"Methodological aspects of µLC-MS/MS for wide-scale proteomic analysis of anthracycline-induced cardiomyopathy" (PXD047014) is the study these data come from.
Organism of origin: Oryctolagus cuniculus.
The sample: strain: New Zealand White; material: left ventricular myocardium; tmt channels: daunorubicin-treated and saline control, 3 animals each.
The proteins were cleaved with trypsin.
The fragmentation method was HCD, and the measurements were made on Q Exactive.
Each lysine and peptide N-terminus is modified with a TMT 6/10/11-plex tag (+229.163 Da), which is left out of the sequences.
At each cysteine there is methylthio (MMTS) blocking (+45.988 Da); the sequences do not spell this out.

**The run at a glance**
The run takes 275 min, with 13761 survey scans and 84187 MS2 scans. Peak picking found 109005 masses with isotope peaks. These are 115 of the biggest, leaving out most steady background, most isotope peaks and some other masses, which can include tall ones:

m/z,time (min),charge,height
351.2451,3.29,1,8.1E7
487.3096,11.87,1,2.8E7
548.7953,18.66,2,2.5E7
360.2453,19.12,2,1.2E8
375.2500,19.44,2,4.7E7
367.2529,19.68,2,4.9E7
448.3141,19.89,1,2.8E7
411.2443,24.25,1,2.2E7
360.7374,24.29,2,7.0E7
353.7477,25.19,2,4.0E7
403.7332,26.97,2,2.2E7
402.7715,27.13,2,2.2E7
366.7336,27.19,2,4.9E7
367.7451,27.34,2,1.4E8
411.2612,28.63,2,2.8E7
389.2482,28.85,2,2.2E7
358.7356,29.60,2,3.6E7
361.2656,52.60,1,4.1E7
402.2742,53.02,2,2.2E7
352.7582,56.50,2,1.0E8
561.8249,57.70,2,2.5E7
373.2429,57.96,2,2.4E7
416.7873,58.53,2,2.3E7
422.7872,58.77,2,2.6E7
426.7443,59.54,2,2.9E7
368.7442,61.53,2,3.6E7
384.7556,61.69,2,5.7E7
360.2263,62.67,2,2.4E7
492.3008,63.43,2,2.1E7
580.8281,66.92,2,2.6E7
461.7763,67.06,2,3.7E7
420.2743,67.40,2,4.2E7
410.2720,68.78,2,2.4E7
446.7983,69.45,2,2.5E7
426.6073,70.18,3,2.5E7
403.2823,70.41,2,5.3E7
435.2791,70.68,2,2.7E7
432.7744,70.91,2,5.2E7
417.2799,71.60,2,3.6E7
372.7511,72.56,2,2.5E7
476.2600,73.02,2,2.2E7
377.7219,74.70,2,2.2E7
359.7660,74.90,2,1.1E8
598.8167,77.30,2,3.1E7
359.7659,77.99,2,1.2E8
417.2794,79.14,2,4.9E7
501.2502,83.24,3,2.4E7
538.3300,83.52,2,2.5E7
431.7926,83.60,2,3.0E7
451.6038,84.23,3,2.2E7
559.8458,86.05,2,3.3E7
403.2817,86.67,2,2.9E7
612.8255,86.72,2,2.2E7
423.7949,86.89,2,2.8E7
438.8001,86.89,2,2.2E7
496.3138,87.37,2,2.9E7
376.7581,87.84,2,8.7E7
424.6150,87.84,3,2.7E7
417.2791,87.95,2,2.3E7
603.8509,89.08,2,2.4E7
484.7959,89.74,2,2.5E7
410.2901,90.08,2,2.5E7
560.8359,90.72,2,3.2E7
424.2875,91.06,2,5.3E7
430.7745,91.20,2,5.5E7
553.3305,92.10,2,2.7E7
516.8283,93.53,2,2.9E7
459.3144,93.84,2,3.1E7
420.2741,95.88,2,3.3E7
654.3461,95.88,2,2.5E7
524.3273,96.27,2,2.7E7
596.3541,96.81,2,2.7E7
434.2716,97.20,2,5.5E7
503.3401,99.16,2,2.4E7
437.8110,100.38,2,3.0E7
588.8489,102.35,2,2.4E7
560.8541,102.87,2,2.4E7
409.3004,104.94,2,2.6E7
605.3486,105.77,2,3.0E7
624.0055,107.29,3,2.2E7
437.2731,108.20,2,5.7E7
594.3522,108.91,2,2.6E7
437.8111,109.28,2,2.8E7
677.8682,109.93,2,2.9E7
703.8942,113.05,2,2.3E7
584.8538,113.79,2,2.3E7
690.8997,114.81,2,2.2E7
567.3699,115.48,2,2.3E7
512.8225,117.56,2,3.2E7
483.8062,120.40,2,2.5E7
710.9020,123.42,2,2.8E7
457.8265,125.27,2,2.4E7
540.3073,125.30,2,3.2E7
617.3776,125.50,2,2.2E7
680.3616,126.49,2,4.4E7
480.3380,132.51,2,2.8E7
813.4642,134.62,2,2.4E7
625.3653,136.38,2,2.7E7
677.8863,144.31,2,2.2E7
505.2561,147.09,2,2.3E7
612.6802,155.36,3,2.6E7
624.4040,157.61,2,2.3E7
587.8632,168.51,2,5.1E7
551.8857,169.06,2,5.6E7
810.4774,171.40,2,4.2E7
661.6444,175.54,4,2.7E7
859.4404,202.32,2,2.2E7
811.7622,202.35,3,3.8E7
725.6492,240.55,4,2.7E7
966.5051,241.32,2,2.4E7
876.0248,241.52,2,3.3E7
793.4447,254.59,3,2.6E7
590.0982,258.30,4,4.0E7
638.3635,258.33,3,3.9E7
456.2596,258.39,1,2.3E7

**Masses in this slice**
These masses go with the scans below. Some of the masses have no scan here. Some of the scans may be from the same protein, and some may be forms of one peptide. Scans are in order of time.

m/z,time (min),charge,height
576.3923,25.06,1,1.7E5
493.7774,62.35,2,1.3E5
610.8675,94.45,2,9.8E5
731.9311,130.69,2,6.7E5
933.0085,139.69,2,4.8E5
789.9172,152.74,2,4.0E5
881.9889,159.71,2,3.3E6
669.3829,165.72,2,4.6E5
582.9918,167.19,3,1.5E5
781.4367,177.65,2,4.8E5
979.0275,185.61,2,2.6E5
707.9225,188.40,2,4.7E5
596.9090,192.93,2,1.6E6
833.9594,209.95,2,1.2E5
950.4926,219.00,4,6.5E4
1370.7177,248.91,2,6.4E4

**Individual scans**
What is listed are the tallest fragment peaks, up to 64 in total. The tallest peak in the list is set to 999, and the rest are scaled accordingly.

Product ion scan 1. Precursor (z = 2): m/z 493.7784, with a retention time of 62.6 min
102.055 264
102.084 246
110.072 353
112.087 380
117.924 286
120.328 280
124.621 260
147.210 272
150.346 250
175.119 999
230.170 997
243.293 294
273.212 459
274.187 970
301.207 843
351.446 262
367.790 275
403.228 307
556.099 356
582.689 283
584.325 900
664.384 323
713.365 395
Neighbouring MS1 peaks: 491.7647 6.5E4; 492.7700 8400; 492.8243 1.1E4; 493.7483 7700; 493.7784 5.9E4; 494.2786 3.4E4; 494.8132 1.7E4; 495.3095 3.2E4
First choice: APADEVR (possible)
Fragment matches: {"175.12": "y1+", "230.17": "intact tag", "274.19": "y2+", "584.33": "b4+", "301.21": "b1+", "273.21": "a1+", "713.37": "b5+", "112.09": "immonium R-NH3", "403.23": "y3+", "102.06": "immonium E"}

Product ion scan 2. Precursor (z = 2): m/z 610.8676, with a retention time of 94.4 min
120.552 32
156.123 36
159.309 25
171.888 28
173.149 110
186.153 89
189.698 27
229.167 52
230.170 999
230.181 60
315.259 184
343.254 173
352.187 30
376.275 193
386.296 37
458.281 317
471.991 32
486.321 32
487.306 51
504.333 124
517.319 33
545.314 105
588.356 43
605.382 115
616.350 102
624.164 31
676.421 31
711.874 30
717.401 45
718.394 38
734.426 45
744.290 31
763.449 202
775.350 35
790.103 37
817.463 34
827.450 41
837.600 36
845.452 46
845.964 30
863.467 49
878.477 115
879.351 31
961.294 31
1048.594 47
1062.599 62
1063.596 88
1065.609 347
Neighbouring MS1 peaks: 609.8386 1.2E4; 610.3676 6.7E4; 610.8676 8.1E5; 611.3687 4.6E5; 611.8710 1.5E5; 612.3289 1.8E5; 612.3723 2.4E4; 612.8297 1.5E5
First choice: IDSATQK (confident)
Fragment matches: {"230.17": "intact tag", "458.28": "b2+", "763.45": "y5+", "376.28": "y1+", "315.26": "a1+", "343.25": "b1+", "504.33": "y2+", "605.38": "y3+", "878.48": "y6+", "545.31": "b3+", "616.35": "b4+", "487.31": "y2-NH3+", "845.45": "b6+", "717.40": "b5+", "588.36": "y3-NH3+", "827.45": "b6-H2O+", "817.46": "a6+", "517.32": "a3+", "486.32": "y2-H2O+", "676.42": "y4+"}

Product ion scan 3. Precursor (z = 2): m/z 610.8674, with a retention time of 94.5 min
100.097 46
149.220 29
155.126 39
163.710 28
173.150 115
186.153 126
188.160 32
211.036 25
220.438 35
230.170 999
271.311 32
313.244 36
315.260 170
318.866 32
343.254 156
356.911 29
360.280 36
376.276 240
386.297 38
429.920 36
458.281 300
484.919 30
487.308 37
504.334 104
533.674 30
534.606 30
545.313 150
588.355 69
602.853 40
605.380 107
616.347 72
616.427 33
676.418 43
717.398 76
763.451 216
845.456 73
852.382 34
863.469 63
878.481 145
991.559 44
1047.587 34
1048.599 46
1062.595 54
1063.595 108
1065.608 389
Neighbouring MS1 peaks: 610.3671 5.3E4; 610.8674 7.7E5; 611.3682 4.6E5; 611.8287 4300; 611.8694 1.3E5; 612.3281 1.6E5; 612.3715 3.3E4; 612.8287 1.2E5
Same precursor as scan 2 and at about the same time. Recurring here: that scan's b5+, b6+, y1+, y2+, y3+, y4+, y5+ and y6+.
First choice: IDSATQK (confident)
Fragment matches: {"230.17": "intact tag", "458.28": "b2+", "376.28": "y1+", "763.45": "y5+", "315.26": "a1+", "343.25": "b1+", "545.31": "b3+", "878.48": "y6+", "605.38": "y3+", "504.33": "y2+", "717.40": "b5+", "845.46": "b6+", "616.35": "b4+", "588.36": "y3-NH3+", "676.42": "y4+", "487.31": "y2-NH3+"}

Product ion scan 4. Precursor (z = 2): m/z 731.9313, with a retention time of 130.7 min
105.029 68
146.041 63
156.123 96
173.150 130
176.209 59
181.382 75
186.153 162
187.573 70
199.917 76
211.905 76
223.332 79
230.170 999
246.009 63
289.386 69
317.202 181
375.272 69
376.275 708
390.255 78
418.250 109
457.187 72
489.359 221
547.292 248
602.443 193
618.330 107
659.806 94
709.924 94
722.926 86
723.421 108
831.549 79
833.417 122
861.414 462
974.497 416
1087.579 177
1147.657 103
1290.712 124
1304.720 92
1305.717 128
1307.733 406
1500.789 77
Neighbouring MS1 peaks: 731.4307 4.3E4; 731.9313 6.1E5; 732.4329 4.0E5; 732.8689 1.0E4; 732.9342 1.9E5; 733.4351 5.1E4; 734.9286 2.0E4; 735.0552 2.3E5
First choice: STEANELIK (confident)
Fragment matches: {"230.17": "intact tag", "376.28": "y1+", "861.41": "b6+", "974.50": "b7+", "547.29": "b3+", "489.36": "y2+", "602.44": "y3+", "317.20": "b1+", "1087.58": "b8+", "833.42": "a6+", "418.25": "b2+", "723.42": "p-NH3++", "618.33": "b4+", "722.93": "p-H2O++", "390.26": "a2+"}

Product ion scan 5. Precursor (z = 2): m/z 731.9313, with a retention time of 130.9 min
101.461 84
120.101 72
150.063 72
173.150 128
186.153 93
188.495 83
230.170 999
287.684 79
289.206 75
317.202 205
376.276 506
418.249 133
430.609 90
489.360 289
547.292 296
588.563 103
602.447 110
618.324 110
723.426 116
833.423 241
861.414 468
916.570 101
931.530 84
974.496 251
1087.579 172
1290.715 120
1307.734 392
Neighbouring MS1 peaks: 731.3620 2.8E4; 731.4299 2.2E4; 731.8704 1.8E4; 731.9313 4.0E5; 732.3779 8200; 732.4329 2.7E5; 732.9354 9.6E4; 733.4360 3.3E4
The same precursor as scan 4 and at about the same time. The peaks in common include that scan's b3+, b4+, b6+, b7+, b8+, y1+, y2+ and y3+.
First choice: STEANELIK (confident)
Fragment matches: {"230.17": "intact tag", "376.28": "y1+", "861.41": "b6+", "547.29": "b3+", "489.36": "y2+", "974.50": "b7+", "833.42": "a6+", "317.20": "b1+", "1087.58": "b8+", "418.25": "b2+", "723.43": "p-NH3++", "618.32": "b4+", "602.45": "y3+", "916.57": "y6+", "289.21": "a1+"}

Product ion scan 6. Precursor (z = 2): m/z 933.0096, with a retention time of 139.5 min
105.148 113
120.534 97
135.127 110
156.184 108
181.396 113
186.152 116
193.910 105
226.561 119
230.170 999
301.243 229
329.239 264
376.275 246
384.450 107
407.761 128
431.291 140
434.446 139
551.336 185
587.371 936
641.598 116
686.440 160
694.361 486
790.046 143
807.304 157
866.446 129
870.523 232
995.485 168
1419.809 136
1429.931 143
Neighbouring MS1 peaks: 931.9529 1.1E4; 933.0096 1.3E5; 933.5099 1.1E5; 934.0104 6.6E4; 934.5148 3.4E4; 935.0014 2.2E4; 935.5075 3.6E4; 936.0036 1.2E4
First choice: VSYDTAEPSVPNK (confident)
Fragment matches: {"230.17": "intact tag", "587.37": "y3+", "694.36": "b4+", "329.24": "b1+", "376.28": "y1+", "870.52": "y6+", "301.24": "a1+", "551.34": "a3+", "995.49": "b7+", "686.44": "y4+", "866.45": "b6+"}

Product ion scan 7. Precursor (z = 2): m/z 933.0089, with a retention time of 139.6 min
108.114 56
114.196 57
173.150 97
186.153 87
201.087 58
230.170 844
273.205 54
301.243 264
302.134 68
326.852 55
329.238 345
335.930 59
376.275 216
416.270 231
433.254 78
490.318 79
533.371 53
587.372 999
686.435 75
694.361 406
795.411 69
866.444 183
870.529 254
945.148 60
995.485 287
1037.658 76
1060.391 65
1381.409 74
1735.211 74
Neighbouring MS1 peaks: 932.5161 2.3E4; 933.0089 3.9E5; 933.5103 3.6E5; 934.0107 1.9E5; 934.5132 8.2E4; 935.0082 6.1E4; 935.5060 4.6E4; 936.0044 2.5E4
The same precursor as scan 6 and at about the same time. Recurring here: that scan's b1+, b4+, b6+, b7+, y1+, y3+, y4+ and y6+.
First choice: VSYDTAEPSVPNK (confident)
Fragment matches: {"587.37": "y3+", "230.17": "intact tag", "694.36": "b4+", "329.24": "b1+", "995.49": "b7+", "301.24": "a1+", "870.53": "y6+", "416.27": "b2+", "376.28": "y1+", "866.44": "b6+", "490.32": "y2+", "686.44": "y4+", "795.41": "b5+", "302.13": "TAE internal", "201.09": "AE internal"}

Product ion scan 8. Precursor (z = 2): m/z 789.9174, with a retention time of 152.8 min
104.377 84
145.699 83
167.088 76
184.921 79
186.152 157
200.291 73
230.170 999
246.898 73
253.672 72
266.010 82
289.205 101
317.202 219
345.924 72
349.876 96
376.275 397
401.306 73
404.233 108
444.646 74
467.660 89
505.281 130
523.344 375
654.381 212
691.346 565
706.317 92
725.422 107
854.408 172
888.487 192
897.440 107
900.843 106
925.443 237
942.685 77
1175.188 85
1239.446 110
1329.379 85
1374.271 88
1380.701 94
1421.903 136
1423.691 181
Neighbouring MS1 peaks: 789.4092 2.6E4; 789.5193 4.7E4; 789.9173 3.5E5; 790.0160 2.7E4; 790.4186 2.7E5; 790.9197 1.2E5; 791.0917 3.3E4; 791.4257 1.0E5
First choice: SSTADYAMFK (confident)
Fragment matches: {"230.17": "intact tag", "691.35": "b5+", "376.28": "y1+", "523.34": "y2+", "925.44": "b7+", "317.20": "b1+", "654.38": "y3+", "888.49": "y5+", "854.41": "b6+", "505.28": "b3+", "404.23": "b2+", "725.42": "y4+", "289.21": "a1+"}

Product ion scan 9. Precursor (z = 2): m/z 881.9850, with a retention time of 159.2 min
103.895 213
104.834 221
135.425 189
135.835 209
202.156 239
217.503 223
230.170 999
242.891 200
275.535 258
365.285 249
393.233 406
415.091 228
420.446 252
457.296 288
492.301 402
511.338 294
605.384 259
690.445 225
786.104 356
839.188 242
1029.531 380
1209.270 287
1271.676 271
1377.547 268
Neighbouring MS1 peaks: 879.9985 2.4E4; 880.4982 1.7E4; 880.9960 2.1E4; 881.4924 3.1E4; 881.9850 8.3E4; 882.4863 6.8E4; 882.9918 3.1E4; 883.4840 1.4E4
First choice: YVIESSGPAAAELAR (likely)
Fragment matches: {"230.17": "intact tag", "393.23": "b1+", "492.30": "b2+", "1029.53": "y11+", "605.38": "b3+"}

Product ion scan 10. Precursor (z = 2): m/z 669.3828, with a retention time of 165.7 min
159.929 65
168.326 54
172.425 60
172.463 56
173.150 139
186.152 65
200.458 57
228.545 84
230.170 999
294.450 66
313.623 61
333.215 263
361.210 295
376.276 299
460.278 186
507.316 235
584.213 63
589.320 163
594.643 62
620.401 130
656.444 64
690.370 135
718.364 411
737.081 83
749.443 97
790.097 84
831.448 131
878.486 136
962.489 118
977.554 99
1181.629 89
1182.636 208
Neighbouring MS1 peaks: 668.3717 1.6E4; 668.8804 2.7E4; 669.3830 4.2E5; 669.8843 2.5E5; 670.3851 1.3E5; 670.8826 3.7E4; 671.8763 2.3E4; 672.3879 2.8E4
First choice: MVEEIMK (confident)
Fragment matches: {"230.17": "intact tag", "718.36": "b4+", "376.28": "y1+", "361.21": "b1+", "333.22": "a1+", "507.32": "y2+", "460.28": "b2+", "589.32": "b3+", "878.49": "y5+", "690.37": "a4+", "831.45": "b5+", "620.40": "y3+", "962.49": "b6+", "977.55": "y6+", "749.44": "y4+"}

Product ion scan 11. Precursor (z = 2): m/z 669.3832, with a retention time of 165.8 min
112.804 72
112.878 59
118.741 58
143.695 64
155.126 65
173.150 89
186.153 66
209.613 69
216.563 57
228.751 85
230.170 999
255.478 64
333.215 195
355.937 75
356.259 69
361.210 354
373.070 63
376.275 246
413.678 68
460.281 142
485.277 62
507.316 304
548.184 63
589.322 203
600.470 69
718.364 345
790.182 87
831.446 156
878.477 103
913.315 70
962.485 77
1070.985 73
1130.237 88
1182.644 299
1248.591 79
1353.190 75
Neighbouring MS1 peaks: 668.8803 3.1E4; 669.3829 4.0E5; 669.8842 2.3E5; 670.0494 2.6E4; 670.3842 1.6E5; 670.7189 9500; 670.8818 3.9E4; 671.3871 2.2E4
The same precursor as scan 10 and at about the same time. Recurring here: scan 10's b2+, b3+, b4+, b5+, b6+, y1+, y2+ and y5+.
First choice: MVEEIMK (confident)
Fragment matches: {"230.17": "intact tag", "361.21": "b1+", "718.36": "b4+", "507.32": "y2+", "376.28": "y1+", "589.32": "b3+", "333.22": "a1+", "831.45": "b5+", "460.28": "b2+", "878.48": "y5+", "962.49": "b6+"}

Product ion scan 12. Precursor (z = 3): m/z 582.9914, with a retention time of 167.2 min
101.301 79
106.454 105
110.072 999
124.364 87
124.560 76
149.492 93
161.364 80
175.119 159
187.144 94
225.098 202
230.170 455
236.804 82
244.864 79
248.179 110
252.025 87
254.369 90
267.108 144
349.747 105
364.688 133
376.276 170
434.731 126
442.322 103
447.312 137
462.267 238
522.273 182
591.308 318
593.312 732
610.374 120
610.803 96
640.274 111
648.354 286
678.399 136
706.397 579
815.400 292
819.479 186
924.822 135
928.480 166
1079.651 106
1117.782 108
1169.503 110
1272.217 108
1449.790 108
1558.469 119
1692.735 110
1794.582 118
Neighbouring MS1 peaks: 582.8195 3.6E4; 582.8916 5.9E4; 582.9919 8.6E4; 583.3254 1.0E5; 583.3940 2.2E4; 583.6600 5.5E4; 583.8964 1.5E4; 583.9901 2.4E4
First choice: YEALILSHESSIR (confident)
Fragment matches: {"110.07": "immonium H", "593.31": "b3+", "706.40": "b4+", "230.17": "intact tag", "591.31": "y5+", "815.40": "y7+", "462.27": "y4+", "225.10": "SH internal", "819.48": "b5+", "522.27": "b2+", "928.48": "y8+", "175.12": "y1+", "267.11": "HE internal", "678.40": "a4+", "364.69": "y6++"}

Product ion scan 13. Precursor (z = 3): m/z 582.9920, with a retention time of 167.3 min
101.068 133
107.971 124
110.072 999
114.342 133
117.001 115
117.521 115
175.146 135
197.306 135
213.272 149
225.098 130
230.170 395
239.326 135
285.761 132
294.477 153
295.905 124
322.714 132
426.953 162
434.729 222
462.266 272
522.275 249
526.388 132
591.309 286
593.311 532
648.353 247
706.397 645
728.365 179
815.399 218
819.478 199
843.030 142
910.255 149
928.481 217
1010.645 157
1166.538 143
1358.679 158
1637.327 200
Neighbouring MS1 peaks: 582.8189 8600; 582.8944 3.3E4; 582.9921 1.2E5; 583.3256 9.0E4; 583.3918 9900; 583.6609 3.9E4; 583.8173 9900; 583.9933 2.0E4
The same precursor as scan 12 and at about the same time. Shared peaks include that scan's b2+, b3+, b4+, b5+, y4+, y5+, y7+ and y8+.
First choice: YEALILSHESSIR (confident)
Fragment matches: {"110.07": "immonium H", "706.40": "b4+", "593.31": "b3+", "230.17": "intact tag", "591.31": "y5+", "462.27": "y4+", "522.28": "b2+", "815.40": "y7+", "928.48": "y8+", "819.48": "b5+", "728.37": "y6+", "225.10": "SH internal"}

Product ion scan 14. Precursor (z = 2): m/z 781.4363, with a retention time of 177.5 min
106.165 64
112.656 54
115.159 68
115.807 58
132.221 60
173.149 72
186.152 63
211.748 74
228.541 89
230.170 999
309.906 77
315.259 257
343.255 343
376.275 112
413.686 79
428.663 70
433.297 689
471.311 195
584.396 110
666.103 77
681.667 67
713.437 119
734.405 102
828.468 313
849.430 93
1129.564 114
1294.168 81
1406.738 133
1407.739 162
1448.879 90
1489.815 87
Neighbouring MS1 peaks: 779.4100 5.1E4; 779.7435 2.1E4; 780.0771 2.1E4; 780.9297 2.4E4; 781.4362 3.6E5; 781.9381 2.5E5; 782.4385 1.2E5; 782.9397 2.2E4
First choice: IQLEDWDGK (confident)
Fragment matches: {"230.17": "intact tag", "433.30": "y2+", "343.26": "b1+", "828.47": "b5+", "315.26": "a1+", "471.31": "b2+", "713.44": "b4+", "1129.56": "b7+", "376.28": "y1+", "584.40": "b3+", "734.41": "y4+", "849.43": "y5+"}

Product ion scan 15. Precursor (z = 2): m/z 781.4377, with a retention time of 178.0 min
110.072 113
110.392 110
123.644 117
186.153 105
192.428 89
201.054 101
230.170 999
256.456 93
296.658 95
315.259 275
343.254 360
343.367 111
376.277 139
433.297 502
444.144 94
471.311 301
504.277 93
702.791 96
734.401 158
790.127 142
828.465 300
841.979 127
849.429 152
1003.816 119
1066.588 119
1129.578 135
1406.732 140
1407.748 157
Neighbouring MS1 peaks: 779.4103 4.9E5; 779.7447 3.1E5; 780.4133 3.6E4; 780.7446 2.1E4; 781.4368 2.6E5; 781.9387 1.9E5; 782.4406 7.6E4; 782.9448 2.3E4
The same precursor as scan 14 and at about the same time. Recurring here: scan 14's b1+, b2+, b5+, b7+, y1+, y2+, y4+ and y5+.
First choice: IQLEDWDGK (confident)
Fragment matches: {"230.17": "intact tag", "433.30": "y2+", "343.25": "b1+", "471.31": "b2+", "828.47": "b5+", "315.26": "a1+", "734.40": "y4+", "849.43": "y5+", "376.28": "y1+", "1129.58": "b7+"}

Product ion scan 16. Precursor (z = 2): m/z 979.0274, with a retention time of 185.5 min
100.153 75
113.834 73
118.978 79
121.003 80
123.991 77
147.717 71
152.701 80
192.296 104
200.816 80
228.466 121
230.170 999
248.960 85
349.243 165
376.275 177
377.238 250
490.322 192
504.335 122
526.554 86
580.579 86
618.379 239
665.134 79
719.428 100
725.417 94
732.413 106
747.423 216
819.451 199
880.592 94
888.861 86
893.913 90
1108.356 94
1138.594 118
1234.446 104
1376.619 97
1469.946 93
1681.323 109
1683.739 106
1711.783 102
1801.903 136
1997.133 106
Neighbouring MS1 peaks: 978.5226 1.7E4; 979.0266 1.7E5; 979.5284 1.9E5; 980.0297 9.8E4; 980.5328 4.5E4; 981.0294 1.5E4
First choice: FLQEIYDSNNQK (confident)
Fragment matches: {"230.17": "intact tag", "377.24": "b1+", "618.38": "b3+", "747.42": "b4+", "819.45": "y5+", "490.32": "b2+", "376.28": "y1+", "349.24": "a1+", "504.34": "y2+", "1138.59": "b7+", "732.41": "y4+", "719.43": "a4+"}

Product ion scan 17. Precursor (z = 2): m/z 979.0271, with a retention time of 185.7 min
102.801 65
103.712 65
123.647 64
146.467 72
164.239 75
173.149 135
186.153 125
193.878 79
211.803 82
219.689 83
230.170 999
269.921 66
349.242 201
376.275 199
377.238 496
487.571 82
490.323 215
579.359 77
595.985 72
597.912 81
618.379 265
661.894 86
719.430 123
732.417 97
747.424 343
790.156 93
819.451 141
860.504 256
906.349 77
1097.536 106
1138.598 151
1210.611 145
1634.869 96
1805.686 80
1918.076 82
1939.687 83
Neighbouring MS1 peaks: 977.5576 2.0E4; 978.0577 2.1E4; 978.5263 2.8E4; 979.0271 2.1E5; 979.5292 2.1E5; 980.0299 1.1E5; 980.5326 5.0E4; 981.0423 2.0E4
The same precursor as scan 16 and at about the same time. Recurring here: that scan's b1+, b2+, b3+, b4+, b7+, y1+, y4+ and y5+.
First choice: FLQEIYDSNNQK (confident)
Fragment matches: {"230.17": "intact tag", "377.24": "b1+", "747.42": "b4+", "618.38": "b3+", "860.50": "b5+", "490.32": "b2+", "349.24": "a1+", "376.28": "y1+", "1138.60": "b7+", "1210.61": "y8+", "819.45": "y5+", "719.43": "a4+", "1097.54": "y7+", "732.42": "y4+"}

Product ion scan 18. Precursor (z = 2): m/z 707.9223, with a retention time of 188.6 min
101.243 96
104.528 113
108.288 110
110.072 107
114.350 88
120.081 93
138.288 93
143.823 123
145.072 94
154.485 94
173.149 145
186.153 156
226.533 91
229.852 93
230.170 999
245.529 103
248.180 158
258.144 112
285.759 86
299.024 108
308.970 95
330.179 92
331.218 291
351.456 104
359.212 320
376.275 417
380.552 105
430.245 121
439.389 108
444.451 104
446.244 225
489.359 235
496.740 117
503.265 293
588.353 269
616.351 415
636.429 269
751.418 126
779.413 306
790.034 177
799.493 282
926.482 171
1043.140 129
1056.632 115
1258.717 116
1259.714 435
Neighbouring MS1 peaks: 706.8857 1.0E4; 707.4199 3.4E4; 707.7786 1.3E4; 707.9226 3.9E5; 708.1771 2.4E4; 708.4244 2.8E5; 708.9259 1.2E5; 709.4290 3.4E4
First choice: ESGLYFLK (confident)
Fragment matches: {"230.17": "intact tag", "376.28": "y1+", "616.35": "b4+", "359.21": "b1+", "779.41": "b5+", "503.27": "b3+", "331.22": "a1+", "799.49": "y4+", "636.43": "y3+", "588.35": "a4+", "489.36": "y2+", "446.24": "b2+", "926.48": "b6+", "751.42": "a5+", "1056.63": "y7+", "258.14": "SGL internal", "120.08": "immonium F"}

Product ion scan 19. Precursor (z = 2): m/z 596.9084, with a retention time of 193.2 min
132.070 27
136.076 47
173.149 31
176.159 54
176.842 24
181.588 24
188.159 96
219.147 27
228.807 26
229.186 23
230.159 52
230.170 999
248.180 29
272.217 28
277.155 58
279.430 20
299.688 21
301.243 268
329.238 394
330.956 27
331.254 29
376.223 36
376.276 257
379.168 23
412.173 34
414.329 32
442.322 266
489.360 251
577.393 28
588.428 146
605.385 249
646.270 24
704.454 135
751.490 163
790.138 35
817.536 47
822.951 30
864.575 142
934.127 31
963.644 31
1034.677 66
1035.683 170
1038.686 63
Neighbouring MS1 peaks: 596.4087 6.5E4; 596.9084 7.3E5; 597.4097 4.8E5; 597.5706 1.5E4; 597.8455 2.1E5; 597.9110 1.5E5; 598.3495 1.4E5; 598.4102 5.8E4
First choice: unassigned

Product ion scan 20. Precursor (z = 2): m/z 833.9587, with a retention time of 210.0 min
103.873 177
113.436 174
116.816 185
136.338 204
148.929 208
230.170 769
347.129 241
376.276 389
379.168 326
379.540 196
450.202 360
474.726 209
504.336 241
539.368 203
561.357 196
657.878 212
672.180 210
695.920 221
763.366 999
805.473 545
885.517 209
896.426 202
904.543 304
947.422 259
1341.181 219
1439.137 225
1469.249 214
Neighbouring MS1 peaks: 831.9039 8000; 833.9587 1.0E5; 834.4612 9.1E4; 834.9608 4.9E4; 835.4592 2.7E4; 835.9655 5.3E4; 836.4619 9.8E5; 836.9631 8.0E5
First choice: CAVVDVPFGGAK (confident)
Fragment matches: {"763.37": "b5+", "230.17": "intact tag", "805.47": "y6+", "376.28": "y1+", "450.20": "b2+", "379.17": "b1+", "904.54": "y7+", "504.34": "y3+", "561.36": "y4+"}

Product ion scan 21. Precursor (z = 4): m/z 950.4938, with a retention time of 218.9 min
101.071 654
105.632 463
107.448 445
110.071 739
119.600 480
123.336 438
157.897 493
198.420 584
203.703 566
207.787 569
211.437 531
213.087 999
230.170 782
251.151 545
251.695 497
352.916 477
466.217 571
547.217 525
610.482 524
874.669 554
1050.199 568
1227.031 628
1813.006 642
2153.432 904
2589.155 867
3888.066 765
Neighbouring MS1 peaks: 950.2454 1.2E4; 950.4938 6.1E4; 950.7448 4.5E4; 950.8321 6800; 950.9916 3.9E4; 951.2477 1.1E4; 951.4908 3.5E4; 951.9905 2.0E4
First choice: unknown

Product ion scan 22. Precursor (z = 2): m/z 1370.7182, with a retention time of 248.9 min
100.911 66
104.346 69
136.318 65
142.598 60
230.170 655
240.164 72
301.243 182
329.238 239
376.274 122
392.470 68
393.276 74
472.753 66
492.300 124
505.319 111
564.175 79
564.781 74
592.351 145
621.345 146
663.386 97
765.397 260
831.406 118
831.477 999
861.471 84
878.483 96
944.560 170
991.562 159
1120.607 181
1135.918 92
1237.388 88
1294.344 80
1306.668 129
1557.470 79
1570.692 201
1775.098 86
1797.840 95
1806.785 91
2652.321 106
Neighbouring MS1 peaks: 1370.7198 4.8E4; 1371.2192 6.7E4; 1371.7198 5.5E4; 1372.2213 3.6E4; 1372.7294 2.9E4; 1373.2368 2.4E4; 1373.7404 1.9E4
First choice: VYEGSILEADCDILIPAASEK (confident)
Fragment matches: {"831.48": "y6+", "230.17": "intact tag", "765.40": "b5+", "329.24": "b1+", "1570.69": "b12+", "301.24": "a1+", "1120.61": "b8+", "944.56": "y7+", "991.56": "b7+", "621.35": "b3+", "592.35": "y3+", "1306.67": "b10+", "492.30": "b2+", "376.27": "y1+", "505.32": "y2+", "663.39": "y4+", "878.48": "b6+"}

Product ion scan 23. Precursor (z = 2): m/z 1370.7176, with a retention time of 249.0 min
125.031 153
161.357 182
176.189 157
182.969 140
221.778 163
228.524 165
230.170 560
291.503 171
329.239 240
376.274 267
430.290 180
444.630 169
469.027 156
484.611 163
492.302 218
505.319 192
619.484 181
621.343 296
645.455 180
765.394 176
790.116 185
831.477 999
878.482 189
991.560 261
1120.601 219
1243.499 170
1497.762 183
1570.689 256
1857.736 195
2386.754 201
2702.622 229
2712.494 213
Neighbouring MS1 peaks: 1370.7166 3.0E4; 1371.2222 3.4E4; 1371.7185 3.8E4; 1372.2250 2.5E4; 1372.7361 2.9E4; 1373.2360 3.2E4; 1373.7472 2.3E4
Same precursor as scan 22 and at about the same time. The peaks in common include scan 22's b5+, b6+, b7+, b8+, b12+, y1+, y2+ and y6+.
First choice: VYEGSILEADCDILIPAASEK (confident)
Fragment matches: {"831.48": "y6+", "230.17": "intact tag", "621.34": "b3+", "376.27": "y1+", "991.56": "b7+", "1570.69": "b12+", "329.24": "b1+", "1120.60": "b8+", "492.30": "b2+", "505.32": "y2+", "878.48": "b6+", "765.39": "b5+"}

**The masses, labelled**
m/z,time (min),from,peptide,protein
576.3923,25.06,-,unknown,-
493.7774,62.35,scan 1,APADEVR (uncertain),"SYNPO, if the peptide is right"
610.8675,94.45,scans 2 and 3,IDSATQK,FGG
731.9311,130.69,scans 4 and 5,STEANELIK,FGG
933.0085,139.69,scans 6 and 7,VSYDTAEPSVPNK,FGG
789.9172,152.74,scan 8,SSTADYAMFK,FGG
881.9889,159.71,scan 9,YVIESSGPAAAELAR (uncertain),"SYNPO, if the peptide is right"
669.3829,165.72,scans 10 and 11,MVEEIMK,FGG
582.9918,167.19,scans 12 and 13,YEALILSHESSIR,FGG
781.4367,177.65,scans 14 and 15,IQLEDWDGK,FGG
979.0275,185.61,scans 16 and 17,FLQEIYDSNNQK,FGG
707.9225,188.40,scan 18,ESGLYFLK,FGG
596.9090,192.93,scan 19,unknown,-
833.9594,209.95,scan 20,CAVVDVPFGGAK,GLUD1
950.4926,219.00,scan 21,unknown,-
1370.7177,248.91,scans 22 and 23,VYEGSILEADCDILIPAASEK,GLUD1

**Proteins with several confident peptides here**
- Scans 2, 3, 4, 5, 6, 7, 8, 10, 11, 12, 13, 14, 15, 16, 17 and 18: 9 peptides of Fibrinogen gamma chain (FGG, A0A5F9CEA5). These scans cover residues 80-88, 92-111, 115-146, 189-196 and 274-292 of its 450 residues.
- Scans 20, 22 and 23: 2 peptides of Glutamate dehydrogenase 1, mitochondrial (GLUD1, A0A5F9D173). These scans cover residues 234-245 and 428-448 of its 620 residues.